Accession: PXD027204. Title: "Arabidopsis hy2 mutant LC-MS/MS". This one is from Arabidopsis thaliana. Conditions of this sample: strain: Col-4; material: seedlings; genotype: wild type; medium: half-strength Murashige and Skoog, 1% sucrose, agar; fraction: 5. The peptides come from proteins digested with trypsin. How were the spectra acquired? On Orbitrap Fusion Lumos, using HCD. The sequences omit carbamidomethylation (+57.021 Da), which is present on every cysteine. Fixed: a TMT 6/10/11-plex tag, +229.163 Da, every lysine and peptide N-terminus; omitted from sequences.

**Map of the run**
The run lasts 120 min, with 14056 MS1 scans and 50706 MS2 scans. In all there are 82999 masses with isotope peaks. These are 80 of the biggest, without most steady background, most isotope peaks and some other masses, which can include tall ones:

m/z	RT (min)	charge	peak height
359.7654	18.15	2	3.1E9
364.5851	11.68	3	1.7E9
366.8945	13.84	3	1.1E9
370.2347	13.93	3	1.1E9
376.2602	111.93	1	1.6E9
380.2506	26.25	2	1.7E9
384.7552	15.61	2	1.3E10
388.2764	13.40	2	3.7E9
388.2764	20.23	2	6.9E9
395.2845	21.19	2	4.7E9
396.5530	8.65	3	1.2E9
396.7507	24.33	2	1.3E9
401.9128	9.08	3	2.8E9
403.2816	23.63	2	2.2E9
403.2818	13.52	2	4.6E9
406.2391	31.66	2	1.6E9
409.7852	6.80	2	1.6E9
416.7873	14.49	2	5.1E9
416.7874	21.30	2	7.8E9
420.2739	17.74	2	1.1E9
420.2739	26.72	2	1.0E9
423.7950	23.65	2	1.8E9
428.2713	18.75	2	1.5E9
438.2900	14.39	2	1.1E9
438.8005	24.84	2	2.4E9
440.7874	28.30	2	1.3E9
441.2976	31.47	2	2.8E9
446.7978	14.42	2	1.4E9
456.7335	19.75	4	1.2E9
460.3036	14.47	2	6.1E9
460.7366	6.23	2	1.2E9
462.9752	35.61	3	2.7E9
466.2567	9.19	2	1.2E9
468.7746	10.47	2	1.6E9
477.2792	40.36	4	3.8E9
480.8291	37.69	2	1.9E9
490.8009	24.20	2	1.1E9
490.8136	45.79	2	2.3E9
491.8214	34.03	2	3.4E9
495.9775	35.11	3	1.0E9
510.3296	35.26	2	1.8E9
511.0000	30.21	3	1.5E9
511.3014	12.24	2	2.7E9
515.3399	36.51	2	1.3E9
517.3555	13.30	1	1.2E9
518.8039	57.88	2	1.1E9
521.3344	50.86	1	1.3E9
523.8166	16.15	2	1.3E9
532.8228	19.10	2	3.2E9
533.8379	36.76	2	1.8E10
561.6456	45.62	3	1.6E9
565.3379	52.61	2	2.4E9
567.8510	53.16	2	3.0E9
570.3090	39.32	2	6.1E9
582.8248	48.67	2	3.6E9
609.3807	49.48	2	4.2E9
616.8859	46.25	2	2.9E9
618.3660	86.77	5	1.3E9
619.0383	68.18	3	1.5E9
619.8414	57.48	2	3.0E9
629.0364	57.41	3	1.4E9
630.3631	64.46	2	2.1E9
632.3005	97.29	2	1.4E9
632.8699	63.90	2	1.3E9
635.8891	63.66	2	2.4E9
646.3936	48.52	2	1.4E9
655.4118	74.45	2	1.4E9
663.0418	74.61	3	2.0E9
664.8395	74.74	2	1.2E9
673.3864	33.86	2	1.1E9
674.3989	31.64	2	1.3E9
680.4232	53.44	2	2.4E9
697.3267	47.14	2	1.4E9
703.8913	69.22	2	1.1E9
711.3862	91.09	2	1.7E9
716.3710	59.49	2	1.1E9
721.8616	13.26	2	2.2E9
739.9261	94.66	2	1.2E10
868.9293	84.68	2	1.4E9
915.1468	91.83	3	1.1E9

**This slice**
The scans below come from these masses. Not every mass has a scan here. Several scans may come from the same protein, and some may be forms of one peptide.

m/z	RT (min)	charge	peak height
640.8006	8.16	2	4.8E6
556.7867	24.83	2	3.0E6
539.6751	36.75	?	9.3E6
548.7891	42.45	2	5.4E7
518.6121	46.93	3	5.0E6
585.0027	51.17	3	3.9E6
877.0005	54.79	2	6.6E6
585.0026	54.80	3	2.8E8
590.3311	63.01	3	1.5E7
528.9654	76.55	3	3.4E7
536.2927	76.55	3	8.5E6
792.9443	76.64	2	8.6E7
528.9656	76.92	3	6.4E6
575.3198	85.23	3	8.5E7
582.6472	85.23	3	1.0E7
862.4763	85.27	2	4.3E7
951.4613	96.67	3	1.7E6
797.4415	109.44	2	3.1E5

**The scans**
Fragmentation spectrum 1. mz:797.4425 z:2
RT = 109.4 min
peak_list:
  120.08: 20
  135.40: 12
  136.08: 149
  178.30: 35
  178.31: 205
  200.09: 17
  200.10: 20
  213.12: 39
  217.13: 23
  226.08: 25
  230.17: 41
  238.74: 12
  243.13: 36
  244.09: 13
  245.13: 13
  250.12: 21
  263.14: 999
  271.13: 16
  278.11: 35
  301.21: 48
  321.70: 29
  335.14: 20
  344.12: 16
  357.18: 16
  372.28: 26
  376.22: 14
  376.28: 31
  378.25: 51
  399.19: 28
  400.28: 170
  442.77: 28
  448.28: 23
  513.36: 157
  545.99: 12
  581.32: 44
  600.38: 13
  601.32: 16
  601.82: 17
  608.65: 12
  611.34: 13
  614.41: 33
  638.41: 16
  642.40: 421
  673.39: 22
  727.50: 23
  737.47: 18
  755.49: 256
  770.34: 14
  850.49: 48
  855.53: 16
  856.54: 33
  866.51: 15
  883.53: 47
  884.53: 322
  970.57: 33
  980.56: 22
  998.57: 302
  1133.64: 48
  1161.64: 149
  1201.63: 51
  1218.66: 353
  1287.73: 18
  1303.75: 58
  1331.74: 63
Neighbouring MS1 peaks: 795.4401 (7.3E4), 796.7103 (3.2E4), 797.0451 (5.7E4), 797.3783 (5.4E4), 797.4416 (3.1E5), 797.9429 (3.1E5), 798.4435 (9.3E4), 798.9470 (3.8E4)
Peak labels: 120.08 [F immonium], 136.08 [Y immonium], 226.08 [EN-H2O internal], 230.17 [tag ion], 243.13 [IE internal], 244.09 [EN internal], 245.13 [y2-H2O], 250.12 [NY-CO internal], 263.14 [y2], 278.11 [NY internal], 301.21 [b1], 335.14 [NYG internal], 357.18 [LEN internal], 372.28 [a2], 376.22 [y3], 400.28 [b2], 513.36 [b3], 614.41 [a4], 642.40 [b4], 727.50 [a5], 737.47 [b5-H2O], 755.49 [b5], 856.54 [a6], 866.51 [b6-H2O], 884.53 [b6], 970.57 [a7], 980.56 [b7-H2O], 998.57 [b7], 1133.64 [a8], 1161.64 [b8], 1201.63 [b9-NH3], 1218.66 [b9], 1303.75 [a10], 1331.74 [b10]
Match: AVIELENYGLPF
Match probability: 0.99
Next best: none in contention
Source protein: Succinate dehydrogenase [ubiquinone] flavoprotein subunit 1, mitochondrial (SDH1-1, O82663) (or a close relative)

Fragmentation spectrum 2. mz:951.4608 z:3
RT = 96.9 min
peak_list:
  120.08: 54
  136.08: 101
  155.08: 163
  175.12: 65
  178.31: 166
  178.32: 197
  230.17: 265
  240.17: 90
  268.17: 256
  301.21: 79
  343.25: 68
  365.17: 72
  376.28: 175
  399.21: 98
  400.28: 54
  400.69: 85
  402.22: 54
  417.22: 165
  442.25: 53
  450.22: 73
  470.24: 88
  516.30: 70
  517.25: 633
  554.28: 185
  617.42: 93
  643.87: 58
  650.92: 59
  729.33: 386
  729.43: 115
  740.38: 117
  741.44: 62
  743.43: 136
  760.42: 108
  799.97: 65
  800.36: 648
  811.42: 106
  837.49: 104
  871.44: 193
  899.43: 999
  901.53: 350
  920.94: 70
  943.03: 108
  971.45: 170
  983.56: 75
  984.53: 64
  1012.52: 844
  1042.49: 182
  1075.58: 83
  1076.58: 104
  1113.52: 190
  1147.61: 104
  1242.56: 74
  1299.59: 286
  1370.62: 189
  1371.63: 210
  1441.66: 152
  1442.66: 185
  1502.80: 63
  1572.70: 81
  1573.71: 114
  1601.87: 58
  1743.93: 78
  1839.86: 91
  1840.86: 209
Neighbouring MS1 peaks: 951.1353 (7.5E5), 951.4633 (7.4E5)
Peak labels: 155.08 [PG internal], 175.12 [y1], 230.17 [tag ion], 268.17 [IPG internal], 399.21 [PGLM internal], 402.22 [b2], 417.22 [y4], 470.24 [PGLMA internal], 517.25 [b3], 554.28 [y5], 729.33 [b5], 740.38 [y7], 800.36 [b6], 811.42 [y8], 871.44 [a7], 899.43 [b7], 971.45 [y9], 984.53 [a8], 1012.52 [b8], 1042.49 [y10], 1113.52 [y11], 1242.56 [y12], 1299.59 [y13], 1370.62 [y14], 1371.63 [y14 iso1], 1441.66 [y15], 1442.66 [y15 iso1], 1572.70 [y16], 1573.71 [y16 iso1], 1839.86 [y19], 1840.86 [y19 iso1]
Match: GDDPDAVIPGLMAAGEAACASVHGANR at M+1
Match probability: 0.99
Next best: none in contention
Source protein: Succinate dehydrogenase [ubiquinone] flavoprotein subunit 1, mitochondrial (SDH1-1, O82663)

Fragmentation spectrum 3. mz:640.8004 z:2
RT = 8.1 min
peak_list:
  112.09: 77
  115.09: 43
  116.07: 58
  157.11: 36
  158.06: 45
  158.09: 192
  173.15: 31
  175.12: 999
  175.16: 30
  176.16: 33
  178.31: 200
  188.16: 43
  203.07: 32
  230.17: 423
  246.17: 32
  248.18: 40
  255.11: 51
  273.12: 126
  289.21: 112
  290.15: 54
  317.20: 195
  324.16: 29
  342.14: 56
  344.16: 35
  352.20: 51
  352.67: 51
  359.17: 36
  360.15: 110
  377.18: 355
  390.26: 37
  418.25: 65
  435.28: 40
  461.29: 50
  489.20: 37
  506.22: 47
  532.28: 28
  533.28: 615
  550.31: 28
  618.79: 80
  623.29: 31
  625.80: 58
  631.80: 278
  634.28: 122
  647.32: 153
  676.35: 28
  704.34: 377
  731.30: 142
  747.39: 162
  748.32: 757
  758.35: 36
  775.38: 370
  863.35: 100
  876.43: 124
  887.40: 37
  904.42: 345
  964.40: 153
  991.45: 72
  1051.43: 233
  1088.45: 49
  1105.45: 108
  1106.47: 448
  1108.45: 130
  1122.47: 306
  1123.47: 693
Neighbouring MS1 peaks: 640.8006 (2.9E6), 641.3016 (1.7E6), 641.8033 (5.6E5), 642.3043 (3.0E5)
Peak labels: 112.09 [R-NH3 immonium], 157.11 [y1-H2O], 158.09 [y1-NH3], 175.12 [y1], 203.07 [SD internal], 230.17 [tag ion], 273.12 [y2-NH3], 289.21 [a1], 290.15 [y2], 317.20 [b1], 359.17 [y3-H2O], 360.15 [y3-NH3], 377.18 [y3], 390.26 [a2], 418.25 [b2], 489.20 [y4-NH3], 506.22 [y4], 533.28 [b3], 631.80 [precursor-H2O 2+], 634.28 [y6], 647.32 [b4], 676.35 [a5], 704.34 [b5], 731.30 [y7-NH3], 747.39 [a6], 748.32 [y7], 758.35 [b6-NH3], 775.38 [b6], 863.35 [y8], 876.43 [a7], 887.40 [b7-NH3], 904.42 [b7], 964.40 [y9], 991.45 [b8], 1106.47 [b9]
Match: STDNGAESDR
Match probability: 0.99
Next best: none in contention
Source protein: Glutathione reductase, chloroplastic (EMB2360, P42770)

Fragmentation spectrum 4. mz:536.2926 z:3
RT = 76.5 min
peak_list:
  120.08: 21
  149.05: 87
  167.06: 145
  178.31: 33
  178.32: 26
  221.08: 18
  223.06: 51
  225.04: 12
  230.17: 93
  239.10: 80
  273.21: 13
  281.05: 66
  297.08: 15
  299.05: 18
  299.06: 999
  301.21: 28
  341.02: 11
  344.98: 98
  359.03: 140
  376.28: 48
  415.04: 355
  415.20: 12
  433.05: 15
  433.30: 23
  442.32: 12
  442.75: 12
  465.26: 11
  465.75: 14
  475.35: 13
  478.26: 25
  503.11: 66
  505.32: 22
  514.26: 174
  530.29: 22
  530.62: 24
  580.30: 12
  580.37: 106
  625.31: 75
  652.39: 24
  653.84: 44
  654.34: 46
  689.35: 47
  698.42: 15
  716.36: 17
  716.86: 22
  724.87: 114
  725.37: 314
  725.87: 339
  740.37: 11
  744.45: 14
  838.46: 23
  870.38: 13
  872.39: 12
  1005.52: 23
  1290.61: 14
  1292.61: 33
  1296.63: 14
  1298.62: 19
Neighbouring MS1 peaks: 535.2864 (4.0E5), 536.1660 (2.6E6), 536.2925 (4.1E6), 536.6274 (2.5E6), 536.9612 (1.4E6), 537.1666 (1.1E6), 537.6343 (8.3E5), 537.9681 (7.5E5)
Peak labels: 120.08 [F immonium], 230.17 [tag ion], 273.21 [a1], 301.21 [b1], 376.28 [y1], 433.30 [y2], 530.29 [precursor-H2O 3+], 530.62 [precursor-NH3 3+], 580.30 [y9 2+], 580.37 [y3], 653.84 [y10 2+], 654.34 [y10 2+ iso1]
Match: AFGGQSLDFGK with a sodium ion in place of a proton (+21.982 Da) (unlocalised)
Match probability: 0.40
Next best: none in contention
Source protein: Succinate dehydrogenase [ubiquinone] flavoprotein subunit 1, mitochondrial (SDH1-1, O82663), if the peptide is right

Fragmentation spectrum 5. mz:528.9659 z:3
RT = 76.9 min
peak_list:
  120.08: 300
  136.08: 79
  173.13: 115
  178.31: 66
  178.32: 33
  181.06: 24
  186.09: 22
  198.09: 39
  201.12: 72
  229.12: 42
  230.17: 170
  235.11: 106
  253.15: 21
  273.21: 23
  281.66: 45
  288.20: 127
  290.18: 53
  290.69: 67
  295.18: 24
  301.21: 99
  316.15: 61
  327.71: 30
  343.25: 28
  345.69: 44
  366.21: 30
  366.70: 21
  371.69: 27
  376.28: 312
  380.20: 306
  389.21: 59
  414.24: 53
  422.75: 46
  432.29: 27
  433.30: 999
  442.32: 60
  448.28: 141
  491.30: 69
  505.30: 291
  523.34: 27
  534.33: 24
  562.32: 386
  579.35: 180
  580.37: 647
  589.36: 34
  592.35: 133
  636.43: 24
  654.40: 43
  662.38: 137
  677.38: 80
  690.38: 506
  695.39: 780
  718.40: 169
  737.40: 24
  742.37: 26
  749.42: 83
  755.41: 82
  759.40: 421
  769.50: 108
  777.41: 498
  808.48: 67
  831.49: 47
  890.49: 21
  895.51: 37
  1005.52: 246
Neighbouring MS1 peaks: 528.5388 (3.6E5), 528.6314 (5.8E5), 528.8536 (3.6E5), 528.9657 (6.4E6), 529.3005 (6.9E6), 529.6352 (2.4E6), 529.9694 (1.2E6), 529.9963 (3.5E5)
Peak labels: 120.08 [F immonium], 173.13 [SL-CO internal], 186.09 [GQ internal], 201.12 [SL internal], 229.12 [LD internal], 230.17 [tag ion], 273.21 [a1], 290.69 [y3 2+], 301.21 [b1], 316.15 [SLD internal], 376.28 [y1], 433.30 [y2], 448.28 [b2], 505.30 [b3], 534.33 [a4], 562.32 [b4], 580.37 [y3], 662.38 [a5], 677.38 [y4-H2O], 690.38 [b5], 695.39 [y4], 749.42 [a6], 759.40 [b6-H2O], 777.41 [b6], 808.48 [y5], 890.49 [b7], 895.51 [y6], 1005.52 [b8]
Match: AFGGQSLDFGK
Match probability: 0.99
Next best: none in contention
Source protein: Succinate dehydrogenase [ubiquinone] flavoprotein subunit 1, mitochondrial (SDH1-1, O82663)

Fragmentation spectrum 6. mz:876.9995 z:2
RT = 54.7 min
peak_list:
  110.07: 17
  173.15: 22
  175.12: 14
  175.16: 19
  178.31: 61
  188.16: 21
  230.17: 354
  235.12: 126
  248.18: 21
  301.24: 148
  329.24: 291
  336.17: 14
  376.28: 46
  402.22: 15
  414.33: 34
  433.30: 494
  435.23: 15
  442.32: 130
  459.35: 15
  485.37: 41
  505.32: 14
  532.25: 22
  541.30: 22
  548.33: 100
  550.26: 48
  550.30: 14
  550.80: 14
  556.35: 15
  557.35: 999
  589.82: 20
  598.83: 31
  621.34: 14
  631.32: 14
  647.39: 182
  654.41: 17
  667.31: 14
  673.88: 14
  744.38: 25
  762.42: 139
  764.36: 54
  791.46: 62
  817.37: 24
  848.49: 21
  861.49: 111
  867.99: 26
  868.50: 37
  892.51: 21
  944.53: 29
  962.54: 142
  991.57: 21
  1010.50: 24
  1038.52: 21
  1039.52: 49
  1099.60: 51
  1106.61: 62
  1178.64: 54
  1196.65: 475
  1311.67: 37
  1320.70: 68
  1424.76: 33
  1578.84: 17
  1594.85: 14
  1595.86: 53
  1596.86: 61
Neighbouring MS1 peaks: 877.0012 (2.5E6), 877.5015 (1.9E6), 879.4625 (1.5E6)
Peak labels: 110.07 [H immonium], 230.17 [tag ion], 235.12 [PH internal], 301.24 [a1], 329.24 [b1], 336.17 [PHT internal], 376.28 [y1], 414.33 [a2], 433.30 [y2], 435.23 [PHTV internal], 442.32 [b2], 541.30 [y8-H2O 2+], 548.33 [y3], 550.26 [PHTVD internal], 550.30 [y8 2+], 550.80 [y8 2+ iso1], 557.35 [b3], 589.82 [y9-H2O 2+], 598.83 [y9 2+], 647.39 [y4], 654.41 [b4], 762.42 [y5], 791.46 [b5], 861.49 [y6], 867.99 [precursor-H2O 2+], 868.50 [precursor-H2O 2+ iso1], 892.51 [b6], 944.53 [y7-H2O], 962.54 [y7], 991.57 [b7], 1099.60 [y8], 1106.61 [b8], 1178.64 [y9-H2O], 1196.65 [y9], 1311.67 [y10], 1320.70 [b10], 1424.76 [y11]
Match: VIDPHTVDVDGK
Match probability: 0.99
Next best: none in contention
Source protein: Glutathione reductase, chloroplastic (EMB2360, P42770)

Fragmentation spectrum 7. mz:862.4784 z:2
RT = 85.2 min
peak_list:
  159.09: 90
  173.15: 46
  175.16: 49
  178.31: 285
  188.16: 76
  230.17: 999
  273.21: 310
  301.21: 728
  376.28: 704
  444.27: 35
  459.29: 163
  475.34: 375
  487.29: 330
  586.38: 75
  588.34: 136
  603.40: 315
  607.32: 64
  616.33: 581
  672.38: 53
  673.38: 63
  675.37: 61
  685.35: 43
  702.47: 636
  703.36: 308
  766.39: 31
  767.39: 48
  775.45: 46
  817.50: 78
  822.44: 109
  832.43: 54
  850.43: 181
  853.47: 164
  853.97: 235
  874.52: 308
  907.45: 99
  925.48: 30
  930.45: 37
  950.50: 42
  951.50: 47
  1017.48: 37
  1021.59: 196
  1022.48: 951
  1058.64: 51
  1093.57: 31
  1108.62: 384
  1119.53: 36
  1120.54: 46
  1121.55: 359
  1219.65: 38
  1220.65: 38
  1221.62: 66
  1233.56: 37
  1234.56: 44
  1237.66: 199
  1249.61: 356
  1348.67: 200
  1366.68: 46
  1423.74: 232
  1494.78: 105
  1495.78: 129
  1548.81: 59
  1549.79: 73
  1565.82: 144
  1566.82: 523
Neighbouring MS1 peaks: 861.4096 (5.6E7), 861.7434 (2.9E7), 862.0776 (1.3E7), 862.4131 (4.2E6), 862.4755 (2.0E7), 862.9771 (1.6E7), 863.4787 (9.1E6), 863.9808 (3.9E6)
Peak labels: 159.09 [W immonium], 230.17 [tag ion], 273.21 [a1], 301.21 [b1], 376.28 [y1], 459.29 [a2], 475.34 [y2], 487.29 [b2], 586.38 [y3-NH3], 588.34 [a3], 603.40 [y3], 616.33 [b3], 685.35 [b4-H2O], 702.47 [y4], 703.36 [b4], 817.50 [y5], 822.44 [a5], 832.43 [b5-H2O], 850.43 [b5], 853.47 [precursor-H2O 2+], 853.97 [precursor-NH3 2+], 874.52 [y6], 907.45 [b6], 1021.59 [y7], 1022.48 [b7], 1108.62 [y8], 1121.55 [b8], 1219.65 [y9-H2O], 1220.65 [y9-NH3], 1221.62 [a9], 1237.66 [y9], 1249.61 [b9], 1348.67 [b10], 1423.74 [y10]
Match: AWESFGDVQVK
Match probability: 0.99
Next best: none in contention
Source protein: Succinate dehydrogenase [ubiquinone] flavoprotein subunit 1, mitochondrial (SDH1-1, O82663)

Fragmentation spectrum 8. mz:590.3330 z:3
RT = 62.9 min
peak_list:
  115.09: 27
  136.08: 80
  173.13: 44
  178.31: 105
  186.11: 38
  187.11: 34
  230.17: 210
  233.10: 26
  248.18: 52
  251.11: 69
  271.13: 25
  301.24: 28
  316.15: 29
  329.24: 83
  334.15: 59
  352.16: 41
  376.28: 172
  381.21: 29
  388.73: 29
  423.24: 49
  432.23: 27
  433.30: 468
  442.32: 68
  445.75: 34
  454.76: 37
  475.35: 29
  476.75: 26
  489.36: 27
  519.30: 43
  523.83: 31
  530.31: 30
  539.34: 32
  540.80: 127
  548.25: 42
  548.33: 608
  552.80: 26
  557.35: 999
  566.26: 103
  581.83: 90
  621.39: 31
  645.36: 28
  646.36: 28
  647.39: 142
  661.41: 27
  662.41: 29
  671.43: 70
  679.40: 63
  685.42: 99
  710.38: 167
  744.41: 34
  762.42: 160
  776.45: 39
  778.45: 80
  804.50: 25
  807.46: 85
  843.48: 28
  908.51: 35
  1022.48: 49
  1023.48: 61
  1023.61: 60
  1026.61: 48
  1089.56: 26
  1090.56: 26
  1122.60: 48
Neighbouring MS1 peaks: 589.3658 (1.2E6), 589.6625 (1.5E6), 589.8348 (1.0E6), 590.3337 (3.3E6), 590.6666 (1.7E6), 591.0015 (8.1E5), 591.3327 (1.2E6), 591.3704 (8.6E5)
Compared with scan 6, the neutral mass is about 15.99 Da heavier. Shared peaks include that scan's b1, b2, b3, y1, y2, y3, y4 and y5. Shifted by that mass: that scan's b5 to 807.46, b6 to 908.51, b8 to 1122.60.
Peak labels: 230.17 [tag ion], 251.11 [PH[+15.9949] internal], 301.24 [a1], 316.15 [TVD internal], 329.24 [b1], 334.15 [PH[+15.9949]T-H2O internal], 352.16 [PH[+15.9949]T internal], 376.28 [y1], 433.30 [y2], 442.32 [b2], 445.75 [b6-H2O 2+], 454.76 [b6 2+], 530.31 [y3-H2O], 539.34 [b3-H2O], 548.33 [y3], 552.80 [b8-H2O 2+], 557.35 [b3], 566.26 [PH[+15.9949]TVD internal], 647.39 [y4], 744.41 [y5-H2O], 762.42 [y5], 807.46 [b5], 843.48 [y6-H2O], 908.51 [b6], 1122.60 [b8]
Match: VIDPH[+15.9949]TVDVDGK
Match probability: 0.55
Next best: VIDP[+15.9949]HTVDVDGK - 0.20
Source protein: Glutathione reductase, chloroplastic (EMB2360, P42770), if the peptide is right

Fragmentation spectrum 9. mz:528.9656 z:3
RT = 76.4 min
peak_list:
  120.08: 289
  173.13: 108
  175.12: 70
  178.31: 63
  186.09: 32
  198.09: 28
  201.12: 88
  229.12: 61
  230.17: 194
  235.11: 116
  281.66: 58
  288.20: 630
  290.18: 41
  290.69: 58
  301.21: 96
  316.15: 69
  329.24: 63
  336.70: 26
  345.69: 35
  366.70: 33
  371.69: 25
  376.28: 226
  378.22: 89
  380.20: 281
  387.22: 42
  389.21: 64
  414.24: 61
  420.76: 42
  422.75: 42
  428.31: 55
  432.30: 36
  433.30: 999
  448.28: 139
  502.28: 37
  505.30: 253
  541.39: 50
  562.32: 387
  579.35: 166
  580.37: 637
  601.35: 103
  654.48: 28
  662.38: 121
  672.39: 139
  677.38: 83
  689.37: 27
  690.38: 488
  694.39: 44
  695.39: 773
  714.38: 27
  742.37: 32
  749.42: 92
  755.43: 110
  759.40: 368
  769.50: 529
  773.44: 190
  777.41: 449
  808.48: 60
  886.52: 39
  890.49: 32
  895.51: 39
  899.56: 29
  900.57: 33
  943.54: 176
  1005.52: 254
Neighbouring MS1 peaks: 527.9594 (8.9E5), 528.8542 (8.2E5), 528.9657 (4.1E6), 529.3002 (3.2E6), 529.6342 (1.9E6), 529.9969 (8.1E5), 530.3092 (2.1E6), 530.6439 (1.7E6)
The same precursor as scan 5. Recurring here: that scan's b8, y1, y2, y3, y3 2+, y4, y5 and y6.
Peak labels: 120.08 [F immonium], 173.13 [SL-CO internal], 186.09 [GQ internal], 201.12 [SL internal], 229.12 [LD internal], 230.17 [tag ion], 290.69 [y3 2+], 301.21 [b1], 316.15 [SLD internal], 376.28 [y1], 433.30 [y2], 448.28 [b2], 505.30 [b3], 562.32 [b4], 580.37 [y3], 662.38 [a5], 677.38 [y4-H2O], 690.38 [b5], 695.39 [y4], 749.42 [a6], 759.40 [b6-H2O], 777.41 [b6], 808.48 [y5], 890.49 [b7], 895.51 [y6], 1005.52 [b8]
Match: AFGGQSLDFGK
Match probability: 0.99
Next best: none in contention
Source protein: Succinate dehydrogenase [ubiquinone] flavoprotein subunit 1, mitochondrial (SDH1-1, O82663)

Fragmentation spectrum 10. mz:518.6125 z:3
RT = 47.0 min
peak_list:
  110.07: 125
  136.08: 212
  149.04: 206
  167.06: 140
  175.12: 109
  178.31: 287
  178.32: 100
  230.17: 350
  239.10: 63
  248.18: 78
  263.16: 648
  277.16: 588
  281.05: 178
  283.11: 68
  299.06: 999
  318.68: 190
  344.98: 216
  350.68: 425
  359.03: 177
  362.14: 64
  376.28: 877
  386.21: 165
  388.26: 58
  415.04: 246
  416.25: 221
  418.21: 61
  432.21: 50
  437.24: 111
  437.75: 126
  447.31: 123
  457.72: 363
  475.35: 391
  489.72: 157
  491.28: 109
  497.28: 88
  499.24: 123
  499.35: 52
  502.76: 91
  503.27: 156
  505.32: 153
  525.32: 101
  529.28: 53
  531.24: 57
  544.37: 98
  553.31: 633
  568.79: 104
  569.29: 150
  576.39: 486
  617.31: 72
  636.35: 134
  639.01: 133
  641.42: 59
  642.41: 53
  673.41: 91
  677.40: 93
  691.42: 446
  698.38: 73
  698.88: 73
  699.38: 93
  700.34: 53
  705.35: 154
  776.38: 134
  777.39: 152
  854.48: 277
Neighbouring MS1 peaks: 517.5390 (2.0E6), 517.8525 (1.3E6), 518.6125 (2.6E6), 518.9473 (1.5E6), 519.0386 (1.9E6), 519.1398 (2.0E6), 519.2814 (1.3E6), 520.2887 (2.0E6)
Peak labels: 110.07 [H immonium], 136.08 [Y immonium], 230.17 [tag ion], 277.16 [b2 2+], 350.68 [b3 2+], 376.28 [y1], 388.26 [a1], 416.25 [b1], 432.21 [b4 2+], 475.35 [y2], 489.72 [b5 2+], 497.28 [precursor-CH4SO 3+], 525.32 [a2], 531.24 [b6-H2O 2+], 553.31 [b2], 576.39 [y3], 636.35 [b3-CH4SO], 673.41 [y4-H2O], 691.42 [y4], 700.34 [b3], 854.48 [y5]
Match: WHM[+15.9949]YDTVK
Match probability: 0.99
Next best: none in contention
Source protein: Succinate dehydrogenase [ubiquinone] flavoprotein subunit 1, mitochondrial (SDH1-1, O82663) (or a close relative)

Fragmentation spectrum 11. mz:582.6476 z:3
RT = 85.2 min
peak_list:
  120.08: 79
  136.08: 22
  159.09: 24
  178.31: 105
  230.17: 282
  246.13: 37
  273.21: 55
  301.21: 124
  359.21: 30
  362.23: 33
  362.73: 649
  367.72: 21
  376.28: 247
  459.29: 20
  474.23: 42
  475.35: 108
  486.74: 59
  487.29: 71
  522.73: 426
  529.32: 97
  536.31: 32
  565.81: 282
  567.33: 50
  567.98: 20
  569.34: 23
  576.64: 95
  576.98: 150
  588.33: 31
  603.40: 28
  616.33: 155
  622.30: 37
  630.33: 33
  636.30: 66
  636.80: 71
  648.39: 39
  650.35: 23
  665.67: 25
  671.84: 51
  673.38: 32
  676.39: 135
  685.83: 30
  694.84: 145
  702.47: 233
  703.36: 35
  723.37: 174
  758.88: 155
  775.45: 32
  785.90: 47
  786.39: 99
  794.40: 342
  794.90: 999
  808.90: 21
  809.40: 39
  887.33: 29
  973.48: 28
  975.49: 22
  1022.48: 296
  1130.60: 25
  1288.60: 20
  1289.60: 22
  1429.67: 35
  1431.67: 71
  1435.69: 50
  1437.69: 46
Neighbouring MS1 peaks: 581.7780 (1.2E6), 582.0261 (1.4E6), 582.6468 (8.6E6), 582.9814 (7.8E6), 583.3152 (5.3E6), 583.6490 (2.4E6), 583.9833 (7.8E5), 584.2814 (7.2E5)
Compared with scan 7, this peptide measures about 21.98 Da heavier. Recurring here: that scan's b1, b2, b3, b4, y1, y2, y3 and y4. Moved by the same mass: scan 7's y8 to 1130.60.
Peak labels: 120.08 [F immonium], 159.09 [W immonium], 230.17 [tag ion], 273.21 [a1], 301.21 [b1], 376.28 [y1], 459.29 [a2], 475.35 [y2], 487.29 [b2], 565.81 [y8 2+], 576.64 [precursor-H2O 3+], 576.98 [precursor-NH3 3+], 588.33 [a3], 603.40 [y3], 616.33 [b3], 630.33 [y9 2+], 702.47 [y4], 703.36 [b4], 723.37 [y10 2+], 1130.60 [y8]
Match: AWESFGDVQVK with a sodium ion in place of a proton (+21.982 Da); the site is not settled
Match probability: 0.90
Next best: none in contention
Source protein: Succinate dehydrogenase [ubiquinone] flavoprotein subunit 1, mitochondrial (SDH1-1, O82663)

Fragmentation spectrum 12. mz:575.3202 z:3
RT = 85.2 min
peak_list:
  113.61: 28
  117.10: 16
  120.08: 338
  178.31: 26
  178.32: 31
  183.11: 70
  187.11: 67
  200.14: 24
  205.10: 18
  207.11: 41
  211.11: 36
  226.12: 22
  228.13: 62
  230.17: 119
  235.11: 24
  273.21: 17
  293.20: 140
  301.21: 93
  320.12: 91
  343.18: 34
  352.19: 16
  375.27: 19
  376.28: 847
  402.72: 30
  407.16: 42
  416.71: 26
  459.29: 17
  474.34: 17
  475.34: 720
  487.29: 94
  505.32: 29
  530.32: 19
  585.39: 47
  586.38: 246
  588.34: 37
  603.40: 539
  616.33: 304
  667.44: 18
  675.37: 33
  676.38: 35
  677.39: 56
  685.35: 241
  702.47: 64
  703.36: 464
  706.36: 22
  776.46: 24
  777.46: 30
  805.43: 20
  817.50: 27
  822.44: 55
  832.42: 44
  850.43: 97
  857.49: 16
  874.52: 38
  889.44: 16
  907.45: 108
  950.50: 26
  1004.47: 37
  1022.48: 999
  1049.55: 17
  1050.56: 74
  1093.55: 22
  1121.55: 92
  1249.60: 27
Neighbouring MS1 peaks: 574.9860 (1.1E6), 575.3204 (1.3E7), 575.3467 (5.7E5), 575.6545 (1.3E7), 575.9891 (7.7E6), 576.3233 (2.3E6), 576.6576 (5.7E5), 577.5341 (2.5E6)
The same neutral mass as scan 7, in a different charge state and at about the same time. The peaks in common include scan 7's b8, b9, y1, y2, y3, y4, y5 and y6.
Peak labels: 120.08 [F immonium], 200.14 [VQ-CO internal], 205.10 [FG internal], 207.11 [SF-CO internal], 228.13 [VQ internal], 230.17 [tag ion], 235.11 [SF internal], 273.21 [a1], 301.21 [b1], 320.12 [FGD internal], 376.28 [y1], 407.16 [SFGD internal], 459.29 [a2], 475.34 [y2], 487.29 [b2], 585.39 [y3-H2O], 586.38 [y3-NH3], 588.34 [a3], 603.40 [y3], 616.33 [b3], 675.37 [a4], 685.35 [b4-H2O], 702.47 [y4], 703.36 [b4], 817.50 [y5], 822.44 [a5], 832.42 [b5-H2O], 850.43 [b5], 857.49 [y6-NH3], 874.52 [y6], 889.44 [b6-H2O], 907.45 [b6], 1004.47 [b7-H2O], 1022.48 [b7], 1093.55 [a8], 1121.55 [b8], 1249.60 [b9]
Match: AWESFGDVQVK
Match probability: 0.99
Next best: none in contention
Source protein: Succinate dehydrogenase [ubiquinone] flavoprotein subunit 1, mitochondrial (SDH1-1, O82663)

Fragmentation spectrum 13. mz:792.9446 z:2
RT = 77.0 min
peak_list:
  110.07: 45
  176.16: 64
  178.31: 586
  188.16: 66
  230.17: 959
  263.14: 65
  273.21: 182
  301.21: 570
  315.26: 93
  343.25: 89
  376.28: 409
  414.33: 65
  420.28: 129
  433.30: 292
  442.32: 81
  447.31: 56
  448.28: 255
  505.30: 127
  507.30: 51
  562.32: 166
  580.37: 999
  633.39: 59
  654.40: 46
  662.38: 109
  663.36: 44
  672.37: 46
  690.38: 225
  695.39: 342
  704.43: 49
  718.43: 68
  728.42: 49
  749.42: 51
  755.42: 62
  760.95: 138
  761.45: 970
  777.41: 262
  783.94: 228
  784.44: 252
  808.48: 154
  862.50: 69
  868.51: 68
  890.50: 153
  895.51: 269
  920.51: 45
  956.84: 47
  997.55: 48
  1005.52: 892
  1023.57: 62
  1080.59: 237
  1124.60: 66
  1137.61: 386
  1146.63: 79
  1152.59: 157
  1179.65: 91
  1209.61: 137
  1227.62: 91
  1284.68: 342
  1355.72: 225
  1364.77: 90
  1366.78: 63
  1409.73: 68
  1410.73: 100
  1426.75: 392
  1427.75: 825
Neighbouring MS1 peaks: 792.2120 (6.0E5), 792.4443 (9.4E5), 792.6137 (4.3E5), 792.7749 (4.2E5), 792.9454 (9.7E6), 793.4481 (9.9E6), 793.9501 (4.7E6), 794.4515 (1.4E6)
The same neutral mass as scan 9, at another charge. The peaks in common include scan 9's b7, b8, y1, y2, y3, y4, y5 and y6.
Peak labels: 230.17 [tag ion], 273.21 [a1], 301.21 [b1], 376.28 [y1], 420.28 [a2], 433.30 [y2], 448.28 [b2], 505.30 [b3], 562.32 [b4], 580.37 [y3], 662.38 [a5], 672.37 [b5-H2O], 690.38 [b5], 695.39 [y4], 749.42 [a6], 777.41 [b6], 783.94 [precursor-H2O 2+], 784.44 [precursor-NH3 2+], 808.48 [y5], 862.50 [a7], 890.50 [b7], 895.51 [y6], 1005.52 [b8], 1023.57 [y7], 1080.59 [y8], 1124.60 [a9], 1137.61 [y9], 1152.59 [b9], 1209.61 [b10], 1284.68 [y10]
Match: AFGGQSLDFGK
Match probability: 0.99
Next best: none in contention
Source protein: Succinate dehydrogenase [ubiquinone] flavoprotein subunit 1, mitochondrial (SDH1-1, O82663)

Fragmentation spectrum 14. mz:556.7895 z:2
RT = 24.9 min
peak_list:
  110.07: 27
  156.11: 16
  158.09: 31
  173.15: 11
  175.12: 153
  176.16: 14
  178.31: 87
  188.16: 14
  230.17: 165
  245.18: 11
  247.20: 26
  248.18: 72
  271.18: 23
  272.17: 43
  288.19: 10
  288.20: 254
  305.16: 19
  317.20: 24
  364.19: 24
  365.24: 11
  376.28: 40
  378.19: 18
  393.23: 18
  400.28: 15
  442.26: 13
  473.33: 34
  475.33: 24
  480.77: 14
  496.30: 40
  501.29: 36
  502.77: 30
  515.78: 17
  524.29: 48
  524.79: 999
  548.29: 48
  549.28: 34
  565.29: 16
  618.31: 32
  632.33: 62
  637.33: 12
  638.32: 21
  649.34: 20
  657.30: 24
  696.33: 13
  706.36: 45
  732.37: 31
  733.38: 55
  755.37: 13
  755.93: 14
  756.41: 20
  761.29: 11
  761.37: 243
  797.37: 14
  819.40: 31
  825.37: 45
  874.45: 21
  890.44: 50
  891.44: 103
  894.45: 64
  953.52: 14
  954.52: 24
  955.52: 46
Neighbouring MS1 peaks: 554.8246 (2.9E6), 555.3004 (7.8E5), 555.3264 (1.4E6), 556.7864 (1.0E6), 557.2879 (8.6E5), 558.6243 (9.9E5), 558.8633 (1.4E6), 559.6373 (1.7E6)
Peak labels: 158.09 [y1-NH3], 175.12 [y1], 230.17 [tag ion], 271.18 [y2-NH3], 288.20 [y2], 317.20 [b1], 501.29 [b3-CH4SO], 524.79 [precursor-CH4SO 2+], 548.29 [y4], 565.29 [b3], 632.33 [b4-CH4SO], 649.34 [y5], 696.33 [b4], 732.37 [y6-CH4SO], 761.37 [b5-CH4SO], 797.37 [a5], 825.37 [b5]
Match: SM[+15.9949]TMEIR
Match probability: 0.90
Next best: SM[+15.9949]TMELR - 0.05
Source protein: Succinate dehydrogenase [ubiquinone] flavoprotein subunit 1, mitochondrial (SDH1-1, O82663) (or a close relative)

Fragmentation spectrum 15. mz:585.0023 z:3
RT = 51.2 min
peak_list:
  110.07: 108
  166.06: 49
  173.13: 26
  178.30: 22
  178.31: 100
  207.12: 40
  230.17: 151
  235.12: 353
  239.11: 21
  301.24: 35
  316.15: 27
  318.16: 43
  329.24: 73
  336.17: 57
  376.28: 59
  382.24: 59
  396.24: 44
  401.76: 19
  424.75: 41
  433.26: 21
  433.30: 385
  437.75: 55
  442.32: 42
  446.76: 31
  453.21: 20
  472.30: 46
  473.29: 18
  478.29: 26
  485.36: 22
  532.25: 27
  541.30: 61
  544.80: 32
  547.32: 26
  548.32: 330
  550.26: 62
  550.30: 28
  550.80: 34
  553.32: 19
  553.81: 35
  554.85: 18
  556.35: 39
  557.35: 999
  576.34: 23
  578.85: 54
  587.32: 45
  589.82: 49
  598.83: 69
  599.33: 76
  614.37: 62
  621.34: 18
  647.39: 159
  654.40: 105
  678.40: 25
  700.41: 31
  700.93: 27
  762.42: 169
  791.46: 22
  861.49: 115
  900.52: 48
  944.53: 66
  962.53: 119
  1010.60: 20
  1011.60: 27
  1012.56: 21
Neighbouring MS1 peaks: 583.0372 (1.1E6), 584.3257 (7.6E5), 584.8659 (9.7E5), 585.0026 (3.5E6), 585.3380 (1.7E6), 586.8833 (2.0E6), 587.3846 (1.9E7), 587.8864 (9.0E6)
The same neutral mass as scan 6, at another charge, but 4 min earlier. The peaks in common include that scan's y2, y3, y4, y5, y6, y7, y8 2+ and y9 2+.
Peak labels: 110.07 [H immonium], 207.12 [PH-CO internal], 230.17 [tag ion], 235.12 [PH internal], 239.11 [HT internal], 301.24 [a1], 316.15 [TVD internal], 318.16 [PHT-H2O internal], 329.24 [b1], 336.17 [PHT internal], 376.28 [y1], 396.24 [b5 2+], 433.30 [y2], 437.75 [b6-H2O 2+], 442.32 [b2], 446.76 [b6 2+], 453.21 [HTVD internal], 541.30 [y8-H2O 2+], 544.80 [b8-H2O 2+], 548.32 [y3], 550.26 [PHTVD internal], 550.30 [y8 2+], 550.80 [y8 2+ iso1], 553.81 [b8 2+], 557.35 [b3], 589.82 [y9-H2O 2+], 598.83 [y9 2+], 599.33 [y9 2+ iso1], 647.39 [y4], 654.40 [b4], 762.42 [y5], 791.46 [b5], 861.49 [y6], 944.53 [y7-H2O], 962.53 [y7]
Match: VIDPHTVDVDGK
Match probability: 0.99
Next best: none in contention
Source protein: Glutathione reductase, chloroplastic (EMB2360, P42770)

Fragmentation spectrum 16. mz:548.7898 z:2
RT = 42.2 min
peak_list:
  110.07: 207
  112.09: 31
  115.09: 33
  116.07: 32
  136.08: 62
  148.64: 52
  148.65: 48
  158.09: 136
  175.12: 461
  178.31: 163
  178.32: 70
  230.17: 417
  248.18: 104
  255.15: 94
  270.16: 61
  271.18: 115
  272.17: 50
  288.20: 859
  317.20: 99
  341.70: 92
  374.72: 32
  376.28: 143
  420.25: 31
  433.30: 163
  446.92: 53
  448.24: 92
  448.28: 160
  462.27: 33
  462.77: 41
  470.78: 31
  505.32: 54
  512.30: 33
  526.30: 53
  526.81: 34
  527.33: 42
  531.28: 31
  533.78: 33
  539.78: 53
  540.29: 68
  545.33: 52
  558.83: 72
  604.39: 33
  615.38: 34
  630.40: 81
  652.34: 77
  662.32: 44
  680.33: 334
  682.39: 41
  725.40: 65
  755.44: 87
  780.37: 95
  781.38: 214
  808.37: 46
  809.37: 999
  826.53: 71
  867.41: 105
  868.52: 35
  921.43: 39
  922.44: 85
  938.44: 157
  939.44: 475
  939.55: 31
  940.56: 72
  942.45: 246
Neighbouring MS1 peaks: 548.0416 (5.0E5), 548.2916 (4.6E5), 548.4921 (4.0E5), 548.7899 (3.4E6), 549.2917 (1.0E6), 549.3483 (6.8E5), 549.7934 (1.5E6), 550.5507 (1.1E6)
Relative to scan 14, this peptide measures about 16.00 Da lighter. The peaks in common include scan 14's b1, y1 and y2. Shifted by that mass: scan 14's b4 to 680.33, b5 to 809.37.
Peak labels: 112.09 [R-NH3 immonium], 158.09 [y1-NH3], 175.12 [y1], 230.17 [tag ion], 271.18 [y2-NH3], 288.20 [y2], 317.20 [b1], 420.25 [a2], 448.24 [b2], 531.28 [b3-H2O], 539.78 [precursor-H2O 2+], 540.29 [precursor-H2O 2+ iso1], 652.34 [a4], 662.32 [b4-H2O], 680.33 [b4], 780.37 [y6], 781.38 [a5], 809.37 [b5]
Match: SMTMEIR
Match probability: 0.85
Next best: SMTMELR - 0.05
Source protein: Succinate dehydrogenase [ubiquinone] flavoprotein subunit 1, mitochondrial (SDH1-1, O82663) (or a close relative)

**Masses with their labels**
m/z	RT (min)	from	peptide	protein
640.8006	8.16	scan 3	STDNGAESDR	EMB2360
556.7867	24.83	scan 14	SM[+15.9949]TMEIR	SDH1-1 (or a close relative)
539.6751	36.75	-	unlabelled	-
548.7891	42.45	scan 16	SMTMEIR	SDH1-1 (or a close relative)
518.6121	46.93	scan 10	WHM[+15.9949]YDTVK	SDH1-1 (or a close relative)
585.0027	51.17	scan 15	VIDPHTVDVDGK	EMB2360
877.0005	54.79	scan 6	VIDPHTVDVDGK	EMB2360
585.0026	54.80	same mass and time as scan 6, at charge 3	VIDPHTVDVDGK	EMB2360
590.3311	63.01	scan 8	VIDPH[+15.9949]TVDVDGK (uncertain)	EMB2360, if the peptide is right
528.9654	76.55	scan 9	AFGGQSLDFGK	SDH1-1
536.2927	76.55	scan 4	AFGGQSLDFGK with a sodium ion in place of a proton (+21.982 Da); the site is not settled (only a guess)	SDH1-1, if the peptide is right
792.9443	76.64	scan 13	AFGGQSLDFGK	SDH1-1
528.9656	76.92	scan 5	AFGGQSLDFGK	SDH1-1
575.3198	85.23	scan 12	AWESFGDVQVK	SDH1-1
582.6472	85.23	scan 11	AWESFGDVQVK with a sodium ion in place of a proton (+21.982 Da); the site is not settled	SDH1-1
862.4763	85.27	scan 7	AWESFGDVQVK	SDH1-1
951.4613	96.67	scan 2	GDDPDAVIPGLMAAGEAACASVHGANR at M+1	SDH1-1
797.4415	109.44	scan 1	AVIELENYGLPF	SDH1-1 (or a close relative)

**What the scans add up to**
- Scans 1, 2, 5, 7, 9, 10, 11, 12, 13, 14 and 16: 6 peptides of Succinate dehydrogenase [ubiquinone] flavoprotein subunit 1, mitochondrial (SDH1-1, O82663). These scans cover residues 109-116, 137-148, 160-170, 335-341, 415-441 and 532-542 of its 634 residues. 3 of the peptides could also come from a close relative. Scan 4 may belong here too.
- Scans 3, 6 and 15: 2 peptides of Glutathione reductase, chloroplastic (EMB2360, P42770). These scans cover residues 75-84 and 210-221 of its 565 residues. Scan 8 may belong here too.